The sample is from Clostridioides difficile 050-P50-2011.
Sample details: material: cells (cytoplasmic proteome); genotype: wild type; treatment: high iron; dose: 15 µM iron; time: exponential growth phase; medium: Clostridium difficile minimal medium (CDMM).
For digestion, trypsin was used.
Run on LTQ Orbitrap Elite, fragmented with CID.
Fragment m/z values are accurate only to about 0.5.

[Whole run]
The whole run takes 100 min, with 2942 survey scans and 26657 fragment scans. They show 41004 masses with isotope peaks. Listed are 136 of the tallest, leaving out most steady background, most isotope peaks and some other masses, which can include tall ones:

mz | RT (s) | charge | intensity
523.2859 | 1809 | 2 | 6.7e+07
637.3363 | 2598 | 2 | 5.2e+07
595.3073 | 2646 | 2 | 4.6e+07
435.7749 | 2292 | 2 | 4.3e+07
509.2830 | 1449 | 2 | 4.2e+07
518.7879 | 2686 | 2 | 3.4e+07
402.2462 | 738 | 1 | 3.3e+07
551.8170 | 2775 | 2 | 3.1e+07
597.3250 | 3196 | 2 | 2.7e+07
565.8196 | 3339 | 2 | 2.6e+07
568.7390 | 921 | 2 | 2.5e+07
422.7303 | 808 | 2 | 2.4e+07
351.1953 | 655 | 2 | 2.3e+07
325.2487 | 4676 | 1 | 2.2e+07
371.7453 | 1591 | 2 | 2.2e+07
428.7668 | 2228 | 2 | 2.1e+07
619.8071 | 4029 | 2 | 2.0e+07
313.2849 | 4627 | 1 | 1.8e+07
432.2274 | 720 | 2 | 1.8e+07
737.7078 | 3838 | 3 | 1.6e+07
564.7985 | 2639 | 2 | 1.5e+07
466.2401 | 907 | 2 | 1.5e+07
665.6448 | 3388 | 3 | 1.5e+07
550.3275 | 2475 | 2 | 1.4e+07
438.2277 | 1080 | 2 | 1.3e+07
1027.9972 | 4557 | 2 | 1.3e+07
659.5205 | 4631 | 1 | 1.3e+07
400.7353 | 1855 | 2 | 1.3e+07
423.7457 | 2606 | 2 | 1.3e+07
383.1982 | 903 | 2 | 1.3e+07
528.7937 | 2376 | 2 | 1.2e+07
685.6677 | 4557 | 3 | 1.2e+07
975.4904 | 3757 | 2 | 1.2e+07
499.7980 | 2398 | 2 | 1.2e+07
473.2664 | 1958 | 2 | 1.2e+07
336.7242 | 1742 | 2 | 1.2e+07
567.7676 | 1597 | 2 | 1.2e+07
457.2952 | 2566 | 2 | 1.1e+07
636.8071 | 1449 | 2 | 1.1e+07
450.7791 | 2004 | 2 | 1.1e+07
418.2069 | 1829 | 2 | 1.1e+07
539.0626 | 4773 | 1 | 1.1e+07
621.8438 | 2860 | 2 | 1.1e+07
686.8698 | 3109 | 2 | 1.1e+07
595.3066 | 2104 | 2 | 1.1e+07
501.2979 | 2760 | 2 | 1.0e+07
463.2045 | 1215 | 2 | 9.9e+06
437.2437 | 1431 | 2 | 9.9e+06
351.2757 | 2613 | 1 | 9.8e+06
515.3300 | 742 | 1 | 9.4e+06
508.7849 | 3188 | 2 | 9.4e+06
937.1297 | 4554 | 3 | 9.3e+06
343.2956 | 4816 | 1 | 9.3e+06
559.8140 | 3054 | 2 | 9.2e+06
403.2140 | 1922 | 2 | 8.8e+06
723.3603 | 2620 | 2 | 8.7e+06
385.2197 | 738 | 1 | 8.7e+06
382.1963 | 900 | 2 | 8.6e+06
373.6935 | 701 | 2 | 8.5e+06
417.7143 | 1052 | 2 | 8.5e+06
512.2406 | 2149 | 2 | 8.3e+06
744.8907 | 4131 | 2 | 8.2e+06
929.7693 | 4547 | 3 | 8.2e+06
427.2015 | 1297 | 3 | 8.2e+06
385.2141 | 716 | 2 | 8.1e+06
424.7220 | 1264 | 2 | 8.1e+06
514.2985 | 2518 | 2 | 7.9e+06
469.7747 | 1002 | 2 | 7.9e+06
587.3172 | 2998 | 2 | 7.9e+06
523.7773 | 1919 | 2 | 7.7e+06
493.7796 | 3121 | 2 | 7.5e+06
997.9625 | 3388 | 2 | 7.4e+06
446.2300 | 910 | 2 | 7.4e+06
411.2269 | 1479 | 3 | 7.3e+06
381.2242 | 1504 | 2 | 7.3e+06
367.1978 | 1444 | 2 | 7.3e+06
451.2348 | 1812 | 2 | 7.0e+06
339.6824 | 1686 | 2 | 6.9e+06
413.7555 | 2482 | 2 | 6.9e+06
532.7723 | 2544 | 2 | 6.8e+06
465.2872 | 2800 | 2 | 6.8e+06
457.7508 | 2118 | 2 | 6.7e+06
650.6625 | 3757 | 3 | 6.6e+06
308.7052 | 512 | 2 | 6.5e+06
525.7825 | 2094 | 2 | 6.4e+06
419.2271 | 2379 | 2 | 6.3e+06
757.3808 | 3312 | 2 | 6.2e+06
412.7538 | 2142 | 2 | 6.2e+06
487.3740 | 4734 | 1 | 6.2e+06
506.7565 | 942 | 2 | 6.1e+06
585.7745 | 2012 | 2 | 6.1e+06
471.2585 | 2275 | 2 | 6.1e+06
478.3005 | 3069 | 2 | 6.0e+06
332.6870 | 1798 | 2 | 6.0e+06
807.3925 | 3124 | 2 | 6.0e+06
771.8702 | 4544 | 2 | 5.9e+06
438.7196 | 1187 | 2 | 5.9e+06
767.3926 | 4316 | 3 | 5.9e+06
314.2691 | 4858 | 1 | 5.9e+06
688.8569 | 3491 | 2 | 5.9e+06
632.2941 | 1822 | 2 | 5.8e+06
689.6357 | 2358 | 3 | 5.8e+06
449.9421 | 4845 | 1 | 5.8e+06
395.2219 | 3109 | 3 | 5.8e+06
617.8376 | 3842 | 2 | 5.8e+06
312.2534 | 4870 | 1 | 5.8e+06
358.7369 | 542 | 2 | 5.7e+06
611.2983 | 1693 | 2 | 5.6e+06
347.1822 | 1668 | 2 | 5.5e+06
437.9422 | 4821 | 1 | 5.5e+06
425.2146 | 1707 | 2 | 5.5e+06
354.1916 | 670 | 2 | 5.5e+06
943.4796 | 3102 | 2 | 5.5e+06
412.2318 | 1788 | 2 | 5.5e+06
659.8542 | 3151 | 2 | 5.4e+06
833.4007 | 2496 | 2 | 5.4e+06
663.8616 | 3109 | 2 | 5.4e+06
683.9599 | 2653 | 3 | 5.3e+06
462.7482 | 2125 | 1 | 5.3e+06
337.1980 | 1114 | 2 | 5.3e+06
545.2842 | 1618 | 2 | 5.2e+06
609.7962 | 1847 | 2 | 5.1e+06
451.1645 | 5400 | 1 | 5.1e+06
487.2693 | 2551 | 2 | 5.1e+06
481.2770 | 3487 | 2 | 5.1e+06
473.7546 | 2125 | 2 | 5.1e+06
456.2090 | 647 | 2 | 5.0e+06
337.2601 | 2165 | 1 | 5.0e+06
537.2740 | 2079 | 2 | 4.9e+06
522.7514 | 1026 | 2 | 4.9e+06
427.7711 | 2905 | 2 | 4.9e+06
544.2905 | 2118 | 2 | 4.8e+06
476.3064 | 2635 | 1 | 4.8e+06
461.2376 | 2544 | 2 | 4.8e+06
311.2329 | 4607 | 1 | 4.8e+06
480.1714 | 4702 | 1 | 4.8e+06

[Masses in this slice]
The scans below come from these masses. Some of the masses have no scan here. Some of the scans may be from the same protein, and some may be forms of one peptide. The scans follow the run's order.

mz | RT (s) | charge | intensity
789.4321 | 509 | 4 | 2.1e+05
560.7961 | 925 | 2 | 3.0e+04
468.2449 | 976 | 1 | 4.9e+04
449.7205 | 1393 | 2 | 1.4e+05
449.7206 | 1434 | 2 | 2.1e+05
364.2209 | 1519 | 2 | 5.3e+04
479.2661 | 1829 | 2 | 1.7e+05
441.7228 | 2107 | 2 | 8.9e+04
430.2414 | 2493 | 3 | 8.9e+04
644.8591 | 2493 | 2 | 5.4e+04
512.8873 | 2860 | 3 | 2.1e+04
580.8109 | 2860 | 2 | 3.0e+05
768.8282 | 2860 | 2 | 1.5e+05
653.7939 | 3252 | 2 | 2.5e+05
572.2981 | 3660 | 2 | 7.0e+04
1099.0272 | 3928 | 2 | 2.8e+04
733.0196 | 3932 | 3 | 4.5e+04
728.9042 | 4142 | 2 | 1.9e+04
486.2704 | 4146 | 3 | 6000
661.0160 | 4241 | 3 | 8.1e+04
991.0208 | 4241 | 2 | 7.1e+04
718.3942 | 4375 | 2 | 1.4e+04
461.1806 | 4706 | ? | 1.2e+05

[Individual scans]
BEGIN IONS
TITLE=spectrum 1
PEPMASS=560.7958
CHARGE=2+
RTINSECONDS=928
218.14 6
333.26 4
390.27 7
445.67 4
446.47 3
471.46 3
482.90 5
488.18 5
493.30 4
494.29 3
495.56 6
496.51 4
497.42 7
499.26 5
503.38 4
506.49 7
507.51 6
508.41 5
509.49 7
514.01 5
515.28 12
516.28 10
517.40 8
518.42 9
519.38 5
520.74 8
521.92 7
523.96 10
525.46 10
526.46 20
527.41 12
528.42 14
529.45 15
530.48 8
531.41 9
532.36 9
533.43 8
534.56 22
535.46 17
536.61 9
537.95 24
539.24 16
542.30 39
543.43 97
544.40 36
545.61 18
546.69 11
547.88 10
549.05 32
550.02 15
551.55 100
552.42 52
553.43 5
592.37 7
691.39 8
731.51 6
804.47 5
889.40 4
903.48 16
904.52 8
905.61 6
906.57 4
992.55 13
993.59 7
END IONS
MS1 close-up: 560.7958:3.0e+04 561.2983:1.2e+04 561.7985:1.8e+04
Best candidate: KSTLVSDGDAK 0.99
From: Large ribosomal subunit protein bL35 (rpmI, Q189N0)
Peak labels:
218.14	y2 +AK
333.26	y3 +D
390.27	y4 +G
592.37	y6 +SD
691.39	y7 +V
804.47	y8 +L
992.55	y10 +ST
529.45	b5
731.51	b7 +SD
903.48	b9 +GD
551.55	precursor-H2O^2+
904.52	b9 isotope
993.59	y10 isotope

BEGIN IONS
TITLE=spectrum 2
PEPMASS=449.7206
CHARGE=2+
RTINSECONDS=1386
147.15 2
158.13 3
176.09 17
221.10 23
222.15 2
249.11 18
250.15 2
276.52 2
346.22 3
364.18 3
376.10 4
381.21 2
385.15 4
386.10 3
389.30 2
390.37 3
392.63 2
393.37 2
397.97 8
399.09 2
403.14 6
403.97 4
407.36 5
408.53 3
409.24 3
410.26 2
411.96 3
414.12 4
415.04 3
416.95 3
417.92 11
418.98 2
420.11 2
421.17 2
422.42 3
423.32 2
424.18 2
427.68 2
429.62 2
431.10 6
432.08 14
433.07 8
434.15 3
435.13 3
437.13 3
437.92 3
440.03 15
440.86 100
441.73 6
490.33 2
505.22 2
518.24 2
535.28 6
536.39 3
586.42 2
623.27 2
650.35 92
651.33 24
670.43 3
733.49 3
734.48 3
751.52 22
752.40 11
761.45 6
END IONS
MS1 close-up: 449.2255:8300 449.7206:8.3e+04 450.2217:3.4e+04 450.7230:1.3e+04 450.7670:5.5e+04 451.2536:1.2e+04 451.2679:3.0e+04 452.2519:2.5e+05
Best candidate: FTDQM[+15.9949]IK 0.99
From: Polysaccharide deacetylase (KRQ00_002889, A0A9P4DAL7)
Peak labels:
147.15	y1 +K
407.36	y3 +M[+15.9949]I
535.28	y4 +Q
650.35	y5 +D
751.52	y6 +T
249.11	b2 +FT
364.18	b3 +D
752.40	b6 +QM[+15.9949]I
389.30	y3-H2O
346.22	b3-H2O
221.10	a2
440.86	precursor-H2O^2+
536.39	y4 isotope
651.33	y5 isotope

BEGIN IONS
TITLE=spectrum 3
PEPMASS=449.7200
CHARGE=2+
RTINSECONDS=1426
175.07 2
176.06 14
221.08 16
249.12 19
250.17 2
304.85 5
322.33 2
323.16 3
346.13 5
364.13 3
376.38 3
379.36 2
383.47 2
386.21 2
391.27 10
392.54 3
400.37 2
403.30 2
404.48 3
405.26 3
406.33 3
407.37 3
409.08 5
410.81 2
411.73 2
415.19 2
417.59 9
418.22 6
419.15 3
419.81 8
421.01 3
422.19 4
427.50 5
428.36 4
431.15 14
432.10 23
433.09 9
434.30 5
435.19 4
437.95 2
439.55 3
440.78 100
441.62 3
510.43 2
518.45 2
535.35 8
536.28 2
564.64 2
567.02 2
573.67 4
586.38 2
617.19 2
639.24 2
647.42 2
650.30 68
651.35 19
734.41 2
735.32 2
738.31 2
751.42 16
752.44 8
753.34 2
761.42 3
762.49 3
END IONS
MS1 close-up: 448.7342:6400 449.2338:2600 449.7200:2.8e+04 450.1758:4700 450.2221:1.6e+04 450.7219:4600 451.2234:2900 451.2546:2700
Same precursor as scan 2. The peaks in common include scan 2's b2, b3, y4, y5 and y6.
Best candidate: FTDQM[+15.9949]IK 0.99
From: Polysaccharide deacetylase (KRQ00_002889, A0A9P4DAL7)
Peak labels:
535.35	y4
650.30	y5 +D
751.42	y6 +T
249.12	b2 +FT
364.13	b3 +D
639.24	b5 +QM[+15.9949]
346.13	b3-H2O
221.08	a2
440.78	precursor-H2O^2+
536.28	y4 isotope
651.35	y5 isotope

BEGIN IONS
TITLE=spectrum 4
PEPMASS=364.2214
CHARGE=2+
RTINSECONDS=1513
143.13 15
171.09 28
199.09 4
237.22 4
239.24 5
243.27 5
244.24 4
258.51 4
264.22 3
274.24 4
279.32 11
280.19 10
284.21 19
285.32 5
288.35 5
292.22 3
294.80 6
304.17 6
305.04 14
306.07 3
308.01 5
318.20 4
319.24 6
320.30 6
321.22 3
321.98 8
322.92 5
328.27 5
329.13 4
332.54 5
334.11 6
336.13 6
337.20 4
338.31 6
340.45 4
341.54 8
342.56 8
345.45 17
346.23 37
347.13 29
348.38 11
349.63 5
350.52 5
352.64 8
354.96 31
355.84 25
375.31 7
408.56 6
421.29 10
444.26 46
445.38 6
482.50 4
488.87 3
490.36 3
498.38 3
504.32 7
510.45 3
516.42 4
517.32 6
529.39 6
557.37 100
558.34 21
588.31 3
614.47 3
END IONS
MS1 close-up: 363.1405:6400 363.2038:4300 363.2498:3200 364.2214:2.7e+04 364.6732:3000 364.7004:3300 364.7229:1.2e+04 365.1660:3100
Best candidate: AVLPEAK 0.95
From: Ion-translocating oxidoreductase complex subunit G (rnfG, A0AB74QAF6)
Peak labels:
444.26	y4
557.37	y5 +L
279.32	y5^2+
171.09	b2 +AV
284.21	b3 +L
143.13	a2
354.96	precursor-H2O^2+
445.38	y4 isotope
558.34	y5 isotope

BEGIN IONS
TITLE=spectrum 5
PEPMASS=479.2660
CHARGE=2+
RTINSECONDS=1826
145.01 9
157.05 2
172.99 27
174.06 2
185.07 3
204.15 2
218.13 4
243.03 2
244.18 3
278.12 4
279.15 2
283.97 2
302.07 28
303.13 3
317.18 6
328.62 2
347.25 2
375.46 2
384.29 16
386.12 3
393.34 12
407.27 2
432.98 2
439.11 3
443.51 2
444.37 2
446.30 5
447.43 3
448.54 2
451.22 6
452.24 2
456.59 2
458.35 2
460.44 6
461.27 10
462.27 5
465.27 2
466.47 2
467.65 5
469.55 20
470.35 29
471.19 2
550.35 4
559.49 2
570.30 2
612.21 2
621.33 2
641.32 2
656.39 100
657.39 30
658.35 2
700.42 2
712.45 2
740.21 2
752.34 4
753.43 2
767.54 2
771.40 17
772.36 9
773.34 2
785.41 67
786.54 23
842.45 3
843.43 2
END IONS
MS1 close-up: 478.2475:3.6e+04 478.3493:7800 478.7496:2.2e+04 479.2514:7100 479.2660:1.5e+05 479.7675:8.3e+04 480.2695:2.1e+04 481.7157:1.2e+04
Best candidate: TAEPLEVAK 0.99
From: Ion-translocating oxidoreductase complex subunit G (rnfG, A0AB74QAF6)
Peak labels:
218.13	y2 +AK
317.18	y3 +V
446.30	y4 +E
656.39	y6 +PL
785.41	y7 +E
393.34	y7^2+
172.99	b2 +TA
302.07	b3 +E
641.32	b6 +PLE
384.29	y7-H2O^2+
145.01	a2
470.35	precursor-H2O^2+
657.39	y6 isotope
786.54	y7 isotope

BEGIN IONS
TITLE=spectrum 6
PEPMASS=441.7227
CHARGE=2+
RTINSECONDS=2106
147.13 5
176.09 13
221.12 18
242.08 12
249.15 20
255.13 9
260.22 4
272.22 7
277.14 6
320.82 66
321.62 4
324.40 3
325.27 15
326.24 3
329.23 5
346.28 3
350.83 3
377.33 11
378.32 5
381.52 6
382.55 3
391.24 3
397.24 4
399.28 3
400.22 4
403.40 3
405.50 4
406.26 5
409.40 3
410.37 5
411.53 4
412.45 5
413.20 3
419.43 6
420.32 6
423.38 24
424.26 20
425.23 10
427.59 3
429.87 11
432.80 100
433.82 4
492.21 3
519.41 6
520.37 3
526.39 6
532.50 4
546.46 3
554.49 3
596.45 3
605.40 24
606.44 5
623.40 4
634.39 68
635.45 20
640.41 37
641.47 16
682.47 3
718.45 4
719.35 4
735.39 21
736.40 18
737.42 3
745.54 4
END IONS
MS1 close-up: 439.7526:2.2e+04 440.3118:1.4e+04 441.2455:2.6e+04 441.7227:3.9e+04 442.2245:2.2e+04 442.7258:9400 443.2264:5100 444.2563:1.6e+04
Relative to scan 3, the neutral mass is about 15.99 Da lighter. Recurring here: scan 3's b2. Moved by the same mass: scan 3's b5 to 623.40, y4 to 519.41, y5 to 634.39, y6 to 735.39.
Best candidate: FTDQMIK 0.99
From: Polysaccharide deacetylase (KRQ00_002889, A0A9P4DAL7)
Peak labels:
147.13	y1 +K
391.24	y3 +MI
519.41	y4 +Q
634.39	y5 +D
735.39	y6 +T
249.15	b2 +FT
492.21	b4 +DQ
623.40	b5 +M
242.08	y2-H2O
346.28	b3-H2O
605.40	b5-H2O
719.35	b6-NH3
221.12	a2
432.80	precursor-H2O^2+
606.44	b5-H2O isotope
635.45	y5 isotope

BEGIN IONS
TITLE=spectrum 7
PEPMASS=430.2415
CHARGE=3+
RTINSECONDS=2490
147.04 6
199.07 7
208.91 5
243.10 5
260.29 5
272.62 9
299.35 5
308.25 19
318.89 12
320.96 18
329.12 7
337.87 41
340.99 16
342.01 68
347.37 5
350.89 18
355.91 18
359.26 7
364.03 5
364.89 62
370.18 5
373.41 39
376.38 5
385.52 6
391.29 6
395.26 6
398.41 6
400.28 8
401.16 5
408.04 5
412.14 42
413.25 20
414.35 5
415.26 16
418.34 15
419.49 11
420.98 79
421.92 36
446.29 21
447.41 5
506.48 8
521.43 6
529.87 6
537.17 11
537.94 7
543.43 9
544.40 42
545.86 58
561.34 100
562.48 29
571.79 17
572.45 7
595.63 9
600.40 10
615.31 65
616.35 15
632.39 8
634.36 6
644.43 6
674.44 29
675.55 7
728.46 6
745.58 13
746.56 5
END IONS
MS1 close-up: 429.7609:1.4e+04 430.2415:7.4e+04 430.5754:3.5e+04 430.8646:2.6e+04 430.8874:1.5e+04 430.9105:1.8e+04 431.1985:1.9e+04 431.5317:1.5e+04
Best candidate: KQSAEALDSVLK 0.99
From: Polysaccharide deacetylase (KRQ00_002889, A0A9P4DAL7)
Peak labels:
260.29	y2 +LK
359.26	y3 +V
446.29	y4 +S
561.34	y5 +D
674.44	y6 +L
337.87	y6^2+
745.58	y7 +A
373.41	y7^2+
415.26	b4
544.40	b5 +E
272.62	b5^2+
615.31	b6 +A
308.25	b6^2+
728.46	b7 +L
364.89	b7^2+
543.43	y5-H2O
355.91	b7-H2O^2+
571.79	b11^2+ or y11-H2O^2+
447.41	y4 isotope
562.48	y5 isotope
616.35	b6 isotope
675.55	y6 isotope
746.56	y7 isotope

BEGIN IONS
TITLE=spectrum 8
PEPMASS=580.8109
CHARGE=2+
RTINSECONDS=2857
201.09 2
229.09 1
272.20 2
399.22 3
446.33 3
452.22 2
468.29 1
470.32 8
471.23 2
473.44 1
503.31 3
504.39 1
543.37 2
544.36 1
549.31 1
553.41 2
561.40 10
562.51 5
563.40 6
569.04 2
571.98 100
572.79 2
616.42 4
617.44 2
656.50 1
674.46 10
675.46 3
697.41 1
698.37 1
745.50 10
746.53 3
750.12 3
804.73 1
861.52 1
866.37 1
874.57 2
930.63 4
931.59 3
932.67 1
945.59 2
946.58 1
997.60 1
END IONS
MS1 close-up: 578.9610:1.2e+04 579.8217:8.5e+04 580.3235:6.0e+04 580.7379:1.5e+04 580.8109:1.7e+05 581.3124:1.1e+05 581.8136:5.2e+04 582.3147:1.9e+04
Compared with scan 7, the neutral mass is about 128.10 Da lighter. Recurring here: that scan's y4, y5, y6 and y7.
Best candidate: QSAEALDSVLK 0.99
From: Polysaccharide deacetylase (KRQ00_002889, A0A9P4DAL7)
Peak labels:
446.33	y4
561.40	y5 +D
674.46	y6 +L
745.50	y7 +A
874.57	y8 +E
945.59	y9 +A
399.22	b4-NH3
470.32	b5-NH3
571.98	precursor-H2O^2+
471.23	b5-NH3 isotope
562.51	y5 isotope
675.46	y6 isotope
746.53	y7 isotope
946.58	y9 isotope

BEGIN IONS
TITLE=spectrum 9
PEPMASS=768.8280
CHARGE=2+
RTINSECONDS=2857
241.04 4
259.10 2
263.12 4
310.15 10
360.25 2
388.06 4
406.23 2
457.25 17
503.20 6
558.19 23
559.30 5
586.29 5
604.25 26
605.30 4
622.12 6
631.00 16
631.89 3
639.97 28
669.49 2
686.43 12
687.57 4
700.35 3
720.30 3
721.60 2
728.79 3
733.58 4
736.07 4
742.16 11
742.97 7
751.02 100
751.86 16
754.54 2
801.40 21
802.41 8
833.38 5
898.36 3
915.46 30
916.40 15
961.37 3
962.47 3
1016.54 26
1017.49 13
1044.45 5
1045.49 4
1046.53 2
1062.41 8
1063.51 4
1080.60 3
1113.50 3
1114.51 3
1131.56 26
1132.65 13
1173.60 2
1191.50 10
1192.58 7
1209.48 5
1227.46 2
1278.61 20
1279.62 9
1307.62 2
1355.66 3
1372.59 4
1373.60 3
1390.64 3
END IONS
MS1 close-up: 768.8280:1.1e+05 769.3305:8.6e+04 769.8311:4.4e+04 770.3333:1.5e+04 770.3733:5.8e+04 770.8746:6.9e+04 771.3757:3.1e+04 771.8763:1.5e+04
Best candidate: EEFDTNDQTFYK 0.99
From: Polysaccharide deacetylase (KRQ00_002889, A0A9P4DAL7)
Peak labels:
310.15	y2 +YK
457.25	y3 +F
558.19	y4 +T
686.43	y5 +Q
801.40	y6 +D
915.46	y7 +N
1016.54	y8 +T
1131.56	y9 +D
1278.61	y10 +F
639.97	y10^2+
259.10	b2 +EE
406.23	b3 +F
622.12	b5 +DT
1227.46	b10
898.36	y7-NH3
1113.50	y9-H2O
1114.51	y9-NH3
631.00	y10-H2O^2+
241.04	b2-H2O
503.20	b4-H2O
604.25	b5-H2O
833.38	b7-H2O
961.37	b8-H2O
962.47	b8-NH3
1062.41	b9-H2O
1209.48	b10-H2O
1372.59	b11-H2O
559.30	y4 isotope
605.30	b5-H2O isotope
687.57	y5 isotope
802.41	y6 isotope
916.40	y7 isotope
1017.49	y8 isotope
1132.65	y9 isotope
1279.62	y10 isotope

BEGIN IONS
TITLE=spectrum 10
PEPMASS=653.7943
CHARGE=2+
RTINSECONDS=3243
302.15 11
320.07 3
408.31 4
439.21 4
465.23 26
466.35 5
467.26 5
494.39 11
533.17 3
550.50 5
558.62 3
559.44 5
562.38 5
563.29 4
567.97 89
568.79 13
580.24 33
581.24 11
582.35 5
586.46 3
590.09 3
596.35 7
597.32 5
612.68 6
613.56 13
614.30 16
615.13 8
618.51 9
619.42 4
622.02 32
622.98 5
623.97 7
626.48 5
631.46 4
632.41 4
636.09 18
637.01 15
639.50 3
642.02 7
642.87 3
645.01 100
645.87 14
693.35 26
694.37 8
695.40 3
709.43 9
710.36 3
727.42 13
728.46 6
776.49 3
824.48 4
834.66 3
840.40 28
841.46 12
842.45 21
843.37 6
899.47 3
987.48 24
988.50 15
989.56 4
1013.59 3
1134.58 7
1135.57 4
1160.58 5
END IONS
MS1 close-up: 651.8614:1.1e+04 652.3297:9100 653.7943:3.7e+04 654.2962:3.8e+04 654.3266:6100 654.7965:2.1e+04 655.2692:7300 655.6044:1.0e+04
Best candidate: ATFFM[+15.9949]IDGNM[+15.9949]K 0.99
From: Polysaccharide deacetylase (KRQ00_002889, A0A9P4DAL7)
Peak labels:
408.31	y3 +NM[+15.9949]K
465.23	y4 +G
580.24	y5 +D
693.35	y6 +I
840.40	y7 +M[+15.9949]
987.48	y8 +F
494.39	y8^2+
1134.58	y9 +F
567.97	y9^2+
618.51	y10^2+ +T
320.07	b3 +ATF
467.26	b4 +F
614.30	b5 +M[+15.9949]
727.42	b6 +I
842.45	b7 +D
899.47	b8 +G
1013.59	b9 +N
1160.58	b10 +M[+15.9949]
302.15	b3-H2O
596.35	b5-H2O
709.43	b6-H2O
824.48	b7-H2O
439.21	a4
645.01	precursor-H2O^2+
466.35	y4 isotope
581.24	y5 isotope
615.13	b5 isotope
694.37	y6 isotope
710.36	b6-H2O isotope
728.46	b6 isotope
841.46	y7 isotope
843.37	b7 isotope
988.50	y8 isotope
1135.57	y9 isotope

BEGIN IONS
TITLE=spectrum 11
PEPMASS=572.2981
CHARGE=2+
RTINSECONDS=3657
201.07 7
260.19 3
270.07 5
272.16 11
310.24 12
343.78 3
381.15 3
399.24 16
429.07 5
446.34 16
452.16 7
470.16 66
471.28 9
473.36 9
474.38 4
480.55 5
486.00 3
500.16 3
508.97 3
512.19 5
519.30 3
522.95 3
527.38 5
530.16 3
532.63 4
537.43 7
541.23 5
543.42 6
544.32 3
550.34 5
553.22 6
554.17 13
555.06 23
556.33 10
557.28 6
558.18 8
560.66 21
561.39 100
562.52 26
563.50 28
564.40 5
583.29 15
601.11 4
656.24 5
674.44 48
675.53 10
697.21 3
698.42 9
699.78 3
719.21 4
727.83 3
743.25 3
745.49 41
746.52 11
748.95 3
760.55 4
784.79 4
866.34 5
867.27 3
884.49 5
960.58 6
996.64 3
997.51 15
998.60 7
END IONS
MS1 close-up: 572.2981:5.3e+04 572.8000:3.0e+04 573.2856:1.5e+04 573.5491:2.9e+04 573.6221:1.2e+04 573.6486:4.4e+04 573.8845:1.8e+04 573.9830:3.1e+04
Compared with scan 8, this peptide measures about 17.03 Da lighter. The peaks in common include scan 8's y4, y5, y6 and y7.
Best candidate: [-17.0265]-QSAEALDSVLK 0.99
From: Polysaccharide deacetylase (KRQ00_002889, A0A9P4DAL7)
Peak labels:
260.19	y2 +LK
446.34	y4 +SV
561.39	y5 +D
674.44	y6 +L
745.49	y7 +A
473.36	y9^2+ +AE
270.07	b3 +[-17.0265]-QSA
399.24	b4 +E
470.16	b5 +A
583.29	b6 +L
698.42	b7 +D
884.49	b9 +SV
997.51	b10 +L
543.42	y5-H2O
272.16	y5-H2O^2+
381.15	b4-H2O
452.16	b5-H2O
866.34	b9-H2O
563.50	precursor-H2O^2+
471.28	b5 isotope
562.52	y5 isotope
675.53	y6 isotope
746.52	y7 isotope
867.27	b9-H2O isotope
998.60	b10 isotope

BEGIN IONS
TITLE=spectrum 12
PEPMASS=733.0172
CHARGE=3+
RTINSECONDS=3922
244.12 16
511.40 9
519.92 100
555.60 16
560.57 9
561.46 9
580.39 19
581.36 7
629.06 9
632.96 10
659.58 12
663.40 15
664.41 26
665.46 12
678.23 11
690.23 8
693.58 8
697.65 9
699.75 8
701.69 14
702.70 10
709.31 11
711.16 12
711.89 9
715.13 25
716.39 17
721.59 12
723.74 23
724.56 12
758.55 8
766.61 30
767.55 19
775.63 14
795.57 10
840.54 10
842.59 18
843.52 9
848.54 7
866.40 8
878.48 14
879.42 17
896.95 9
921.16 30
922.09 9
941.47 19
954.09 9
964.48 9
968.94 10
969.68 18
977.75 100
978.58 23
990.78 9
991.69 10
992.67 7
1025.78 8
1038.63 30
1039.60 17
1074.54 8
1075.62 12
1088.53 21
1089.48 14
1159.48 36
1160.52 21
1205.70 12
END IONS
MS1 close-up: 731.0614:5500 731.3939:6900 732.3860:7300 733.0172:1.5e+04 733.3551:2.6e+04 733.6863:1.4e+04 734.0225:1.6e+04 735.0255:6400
Best candidate: FLSDEGYEFAPVDQNQIPK 0.90
From: Polysaccharide deacetylase (KRQ00_002889, A0A9P4DAL7)
Peak labels:
244.12	y2 +PK
842.59	y7
1038.63	y9 +PV
519.92	y9^2+
555.60	y10^2+ +A
693.58	y12^2+ +EF
1025.78	y18^2+
1088.53	b9
1159.48	b10 +A
580.39	b10^2+
921.16	b16^2+
977.75	b17^2+ +I
629.06	y11^2+ or b11^2+
941.47	y8 or b8
843.52	y7 isotope
1039.60	y9 isotope
1089.48	b9 isotope
1160.52	b10 isotope

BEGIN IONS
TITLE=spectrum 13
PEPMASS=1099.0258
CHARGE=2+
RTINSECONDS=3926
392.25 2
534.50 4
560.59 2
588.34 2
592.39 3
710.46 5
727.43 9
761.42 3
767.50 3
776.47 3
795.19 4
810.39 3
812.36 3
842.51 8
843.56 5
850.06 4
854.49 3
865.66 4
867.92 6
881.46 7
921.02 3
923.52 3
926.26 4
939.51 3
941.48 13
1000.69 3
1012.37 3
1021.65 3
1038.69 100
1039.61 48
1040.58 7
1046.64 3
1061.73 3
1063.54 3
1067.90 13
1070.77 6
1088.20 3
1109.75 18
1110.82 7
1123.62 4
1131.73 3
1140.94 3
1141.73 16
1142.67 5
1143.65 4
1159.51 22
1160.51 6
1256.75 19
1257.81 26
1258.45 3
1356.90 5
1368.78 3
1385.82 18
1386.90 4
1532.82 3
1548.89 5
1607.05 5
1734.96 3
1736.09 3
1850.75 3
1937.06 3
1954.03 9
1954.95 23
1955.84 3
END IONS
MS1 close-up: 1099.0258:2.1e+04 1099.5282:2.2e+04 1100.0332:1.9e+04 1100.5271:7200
Same neutral mass as scan 12, in a different charge state and at about the same time. Recurring here: scan 12's b10, y7 and y9.
Best candidate: FLSDEGYEFAPVDQNQIPK 0.99
From: Polysaccharide deacetylase (KRQ00_002889, A0A9P4DAL7)
Peak labels:
727.43	y6
842.51	y7 +D
1038.69	y9 +PV
1109.75	y10 +A
1256.75	y11 +F
1385.82	y12 +E
1548.89	y13 +Y
1734.96	y15 +EG
867.92	y15^2+
592.39	b5
812.36	b7 +GY
941.48	b8 +E
1159.51	b10 +FA
1954.03	b17
710.46	y6-NH3
1021.65	y9-NH3
1368.78	y12-NH3
923.52	b8-H2O
843.56	y7 isotope
1039.61	y9 isotope
1110.82	y10 isotope
1160.51	b10 isotope
1386.90	y12 isotope
1736.09	y15 isotope

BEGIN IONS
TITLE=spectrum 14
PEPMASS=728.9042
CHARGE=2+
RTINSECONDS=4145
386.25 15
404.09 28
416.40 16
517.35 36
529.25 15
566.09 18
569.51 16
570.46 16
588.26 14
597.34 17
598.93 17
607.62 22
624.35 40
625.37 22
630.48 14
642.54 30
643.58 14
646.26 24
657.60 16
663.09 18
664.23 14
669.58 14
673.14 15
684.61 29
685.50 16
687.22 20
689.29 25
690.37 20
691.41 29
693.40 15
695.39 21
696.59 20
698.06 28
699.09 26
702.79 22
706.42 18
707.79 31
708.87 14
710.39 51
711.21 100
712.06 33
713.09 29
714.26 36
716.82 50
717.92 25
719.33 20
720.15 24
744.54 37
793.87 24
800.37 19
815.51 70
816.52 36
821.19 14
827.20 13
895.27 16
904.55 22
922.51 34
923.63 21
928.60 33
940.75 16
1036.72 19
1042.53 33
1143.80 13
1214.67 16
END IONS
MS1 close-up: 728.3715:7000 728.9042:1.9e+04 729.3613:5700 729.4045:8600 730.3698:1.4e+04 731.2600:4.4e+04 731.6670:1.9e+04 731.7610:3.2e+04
Best candidate: ELATNLANLIQEK 0.99
From: Phosphoglucosamine mutase (glmM, Q18CL0)
Peak labels:
404.09	y3 +QEK
517.35	y4 +I
630.48	y5 +L
744.54	y6 +N
815.51	y7 +A
928.60	y8 +L
1042.53	y9 +N
1143.80	y10 +T
1214.67	y11 +A
529.25	b5
642.54	b6 +L
386.25	y3-H2O
624.35	b6-H2O
695.39	b7-H2O
922.51	b9-H2O
720.15	precursor-H2O^2+
643.58	b6 isotope
816.52	y7 isotope
923.63	b9-H2O isotope

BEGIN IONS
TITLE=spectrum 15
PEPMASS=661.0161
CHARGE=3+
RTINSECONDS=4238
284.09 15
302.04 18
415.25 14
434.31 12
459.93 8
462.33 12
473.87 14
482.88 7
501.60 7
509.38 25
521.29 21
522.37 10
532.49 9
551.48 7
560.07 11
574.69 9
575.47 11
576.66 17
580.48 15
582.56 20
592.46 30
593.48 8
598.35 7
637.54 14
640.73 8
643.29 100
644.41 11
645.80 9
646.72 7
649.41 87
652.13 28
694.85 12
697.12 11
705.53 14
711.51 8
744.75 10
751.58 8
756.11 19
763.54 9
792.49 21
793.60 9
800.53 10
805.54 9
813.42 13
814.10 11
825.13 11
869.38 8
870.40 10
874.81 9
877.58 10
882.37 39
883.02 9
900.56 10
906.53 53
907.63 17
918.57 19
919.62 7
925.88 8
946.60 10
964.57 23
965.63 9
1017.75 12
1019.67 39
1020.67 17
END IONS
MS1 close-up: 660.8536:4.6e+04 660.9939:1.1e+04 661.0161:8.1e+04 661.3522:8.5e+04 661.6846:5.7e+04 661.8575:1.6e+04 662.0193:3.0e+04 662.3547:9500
Best candidate: LSSSTITDIVSNTSIEVSK 0.99
From: Polysaccharide deacetylase (KRQ00_002889, A0A9P4DAL7)
Peak labels:
462.33	y4
575.47	y5 +I
763.54	y7 +TS
877.58	y8 +N
964.57	y9 +S
482.88	y9^2+
532.49	y10^2+ +V
697.12	y13^2+ +TDI
805.54	b8
918.57	b9 +I
459.93	b9^2+
509.38	b10^2+ +V
825.13	b16^2+
919.62	b9 isotope
965.63	y9 isotope

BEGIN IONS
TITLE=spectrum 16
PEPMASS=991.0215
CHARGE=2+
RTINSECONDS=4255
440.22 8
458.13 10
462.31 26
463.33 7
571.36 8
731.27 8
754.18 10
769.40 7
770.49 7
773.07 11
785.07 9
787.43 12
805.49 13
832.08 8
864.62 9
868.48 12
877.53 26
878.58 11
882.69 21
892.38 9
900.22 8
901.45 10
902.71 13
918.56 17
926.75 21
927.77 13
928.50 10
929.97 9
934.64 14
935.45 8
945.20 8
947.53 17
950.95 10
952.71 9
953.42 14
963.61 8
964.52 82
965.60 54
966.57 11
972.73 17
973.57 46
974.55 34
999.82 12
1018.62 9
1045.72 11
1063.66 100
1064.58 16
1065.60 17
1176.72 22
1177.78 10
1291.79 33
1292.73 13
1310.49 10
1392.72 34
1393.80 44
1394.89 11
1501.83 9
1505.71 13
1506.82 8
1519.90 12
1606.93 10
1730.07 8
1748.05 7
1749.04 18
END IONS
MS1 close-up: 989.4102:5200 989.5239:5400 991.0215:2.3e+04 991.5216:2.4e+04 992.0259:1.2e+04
The same neutral mass as scan 15, in a different charge state and at about the same time. Shared peaks include that scan's b8, b9, y4, y8 and y9.
Best candidate: LSSSTITDIVSNTSIEVSK 0.99
From: Polysaccharide deacetylase (KRQ00_002889, A0A9P4DAL7)
Peak labels:
462.31	y4
877.53	y8
964.52	y9 +S
1063.66	y10 +V
1176.72	y11 +I
1291.79	y12 +D
1392.72	y13 +T
1606.93	y15 +TI
934.64	y18^2+ +SSS
805.49	b8
918.56	b9 +I
1519.90	b15
1748.05	b17 +EV
947.53	y9-NH3
571.36	b6-H2O
787.43	b8-H2O
1501.83	b15-H2O
463.33	y4 isotope
878.58	y8 isotope
965.60	y9 isotope
1064.58	y10 isotope
1177.78	y11 isotope
1292.73	y12 isotope

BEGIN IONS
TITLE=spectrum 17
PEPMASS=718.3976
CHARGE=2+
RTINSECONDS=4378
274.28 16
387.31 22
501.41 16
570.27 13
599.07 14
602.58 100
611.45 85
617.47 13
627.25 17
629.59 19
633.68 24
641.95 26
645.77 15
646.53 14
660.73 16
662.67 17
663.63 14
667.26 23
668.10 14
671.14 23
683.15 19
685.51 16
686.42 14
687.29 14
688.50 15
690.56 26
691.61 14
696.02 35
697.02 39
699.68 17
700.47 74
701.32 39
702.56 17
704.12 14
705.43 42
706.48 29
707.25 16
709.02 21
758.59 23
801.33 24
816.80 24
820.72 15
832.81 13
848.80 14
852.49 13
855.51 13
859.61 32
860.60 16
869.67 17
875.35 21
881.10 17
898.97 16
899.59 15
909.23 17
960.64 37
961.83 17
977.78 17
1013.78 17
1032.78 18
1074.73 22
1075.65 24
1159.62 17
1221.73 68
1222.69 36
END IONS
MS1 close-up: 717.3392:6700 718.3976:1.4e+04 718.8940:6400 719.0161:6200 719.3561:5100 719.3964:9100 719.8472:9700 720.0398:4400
Best candidate: TIFNTTEELLVR 0.85
From: Amidohydrolase (KRQ00_003620, A0A9P4DAT7)
Peak labels:
274.28	y2 +VR
387.31	y3 +L
629.59	y5 +EL
758.59	y6 +E
859.61	y7 +T
960.64	y8 +T
1074.73	y9 +N
1221.73	y10 +F
602.58	y10-H2O^2+
611.45	y10^2+ or y5-H2O
860.60	y7 isotope
961.83	y8 isotope
1222.69	y10 isotope

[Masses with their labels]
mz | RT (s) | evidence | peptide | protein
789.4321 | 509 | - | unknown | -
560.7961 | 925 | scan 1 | KSTLVSDGDAK | rpmI
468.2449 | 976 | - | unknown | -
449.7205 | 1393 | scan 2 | FTDQM[+15.9949]IK | Polysaccharide deacetylase (A0A9P4DAL7)
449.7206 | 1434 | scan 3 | FTDQM[+15.9949]IK | Polysaccharide deacetylase (A0A9P4DAL7)
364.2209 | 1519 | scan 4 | AVLPEAK | rnfG
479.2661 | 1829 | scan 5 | TAEPLEVAK | rnfG
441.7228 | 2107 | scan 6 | FTDQMIK | Polysaccharide deacetylase (A0A9P4DAL7)
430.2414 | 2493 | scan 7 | KQSAEALDSVLK | Polysaccharide deacetylase (A0A9P4DAL7)
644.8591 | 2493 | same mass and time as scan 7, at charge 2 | KQSAEALDSVLK | Polysaccharide deacetylase (A0A9P4DAL7)
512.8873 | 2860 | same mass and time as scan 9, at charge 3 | EEFDTNDQTFYK | Polysaccharide deacetylase (A0A9P4DAL7)
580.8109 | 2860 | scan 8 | QSAEALDSVLK | Polysaccharide deacetylase (A0A9P4DAL7)
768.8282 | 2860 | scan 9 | EEFDTNDQTFYK | Polysaccharide deacetylase (A0A9P4DAL7)
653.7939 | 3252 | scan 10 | ATFFM[+15.9949]IDGNM[+15.9949]K | Polysaccharide deacetylase (A0A9P4DAL7)
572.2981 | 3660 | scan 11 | [-17.0265]-QSAEALDSVLK | Polysaccharide deacetylase (A0A9P4DAL7)
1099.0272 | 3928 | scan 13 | FLSDEGYEFAPVDQNQIPK | Polysaccharide deacetylase (A0A9P4DAL7)
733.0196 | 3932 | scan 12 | FLSDEGYEFAPVDQNQIPK | Polysaccharide deacetylase (A0A9P4DAL7)
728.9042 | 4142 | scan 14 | ELATNLANLIQEK | glmM
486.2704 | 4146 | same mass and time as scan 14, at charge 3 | ELATNLANLIQEK | glmM
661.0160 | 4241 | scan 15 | LSSSTITDIVSNTSIEVSK | Polysaccharide deacetylase (A0A9P4DAL7)
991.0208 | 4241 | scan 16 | LSSSTITDIVSNTSIEVSK | Polysaccharide deacetylase (A0A9P4DAL7)
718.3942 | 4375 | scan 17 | TIFNTTEELLVR | Amidohydrolase (A0A9P4DAT7)
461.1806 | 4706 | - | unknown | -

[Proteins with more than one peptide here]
- Scans 2, 3, 6, 7, 8, 9, 10, 11, 12, 13, 15 and 16: 7 peptides of Polysaccharide deacetylase (KRQ00_002889, A0A9P4DAL7). These scans cover residues 49-67, 88-94, 103-113, 150-161 and 239-269 of its 277 residues.
- Scans 4 and 5: 2 peptides of Ion-translocating oxidoreductase complex subunit G (rnfG, A0AB74QAF6). These scans cover residues 47-53 and 142-150 of its 189 residues.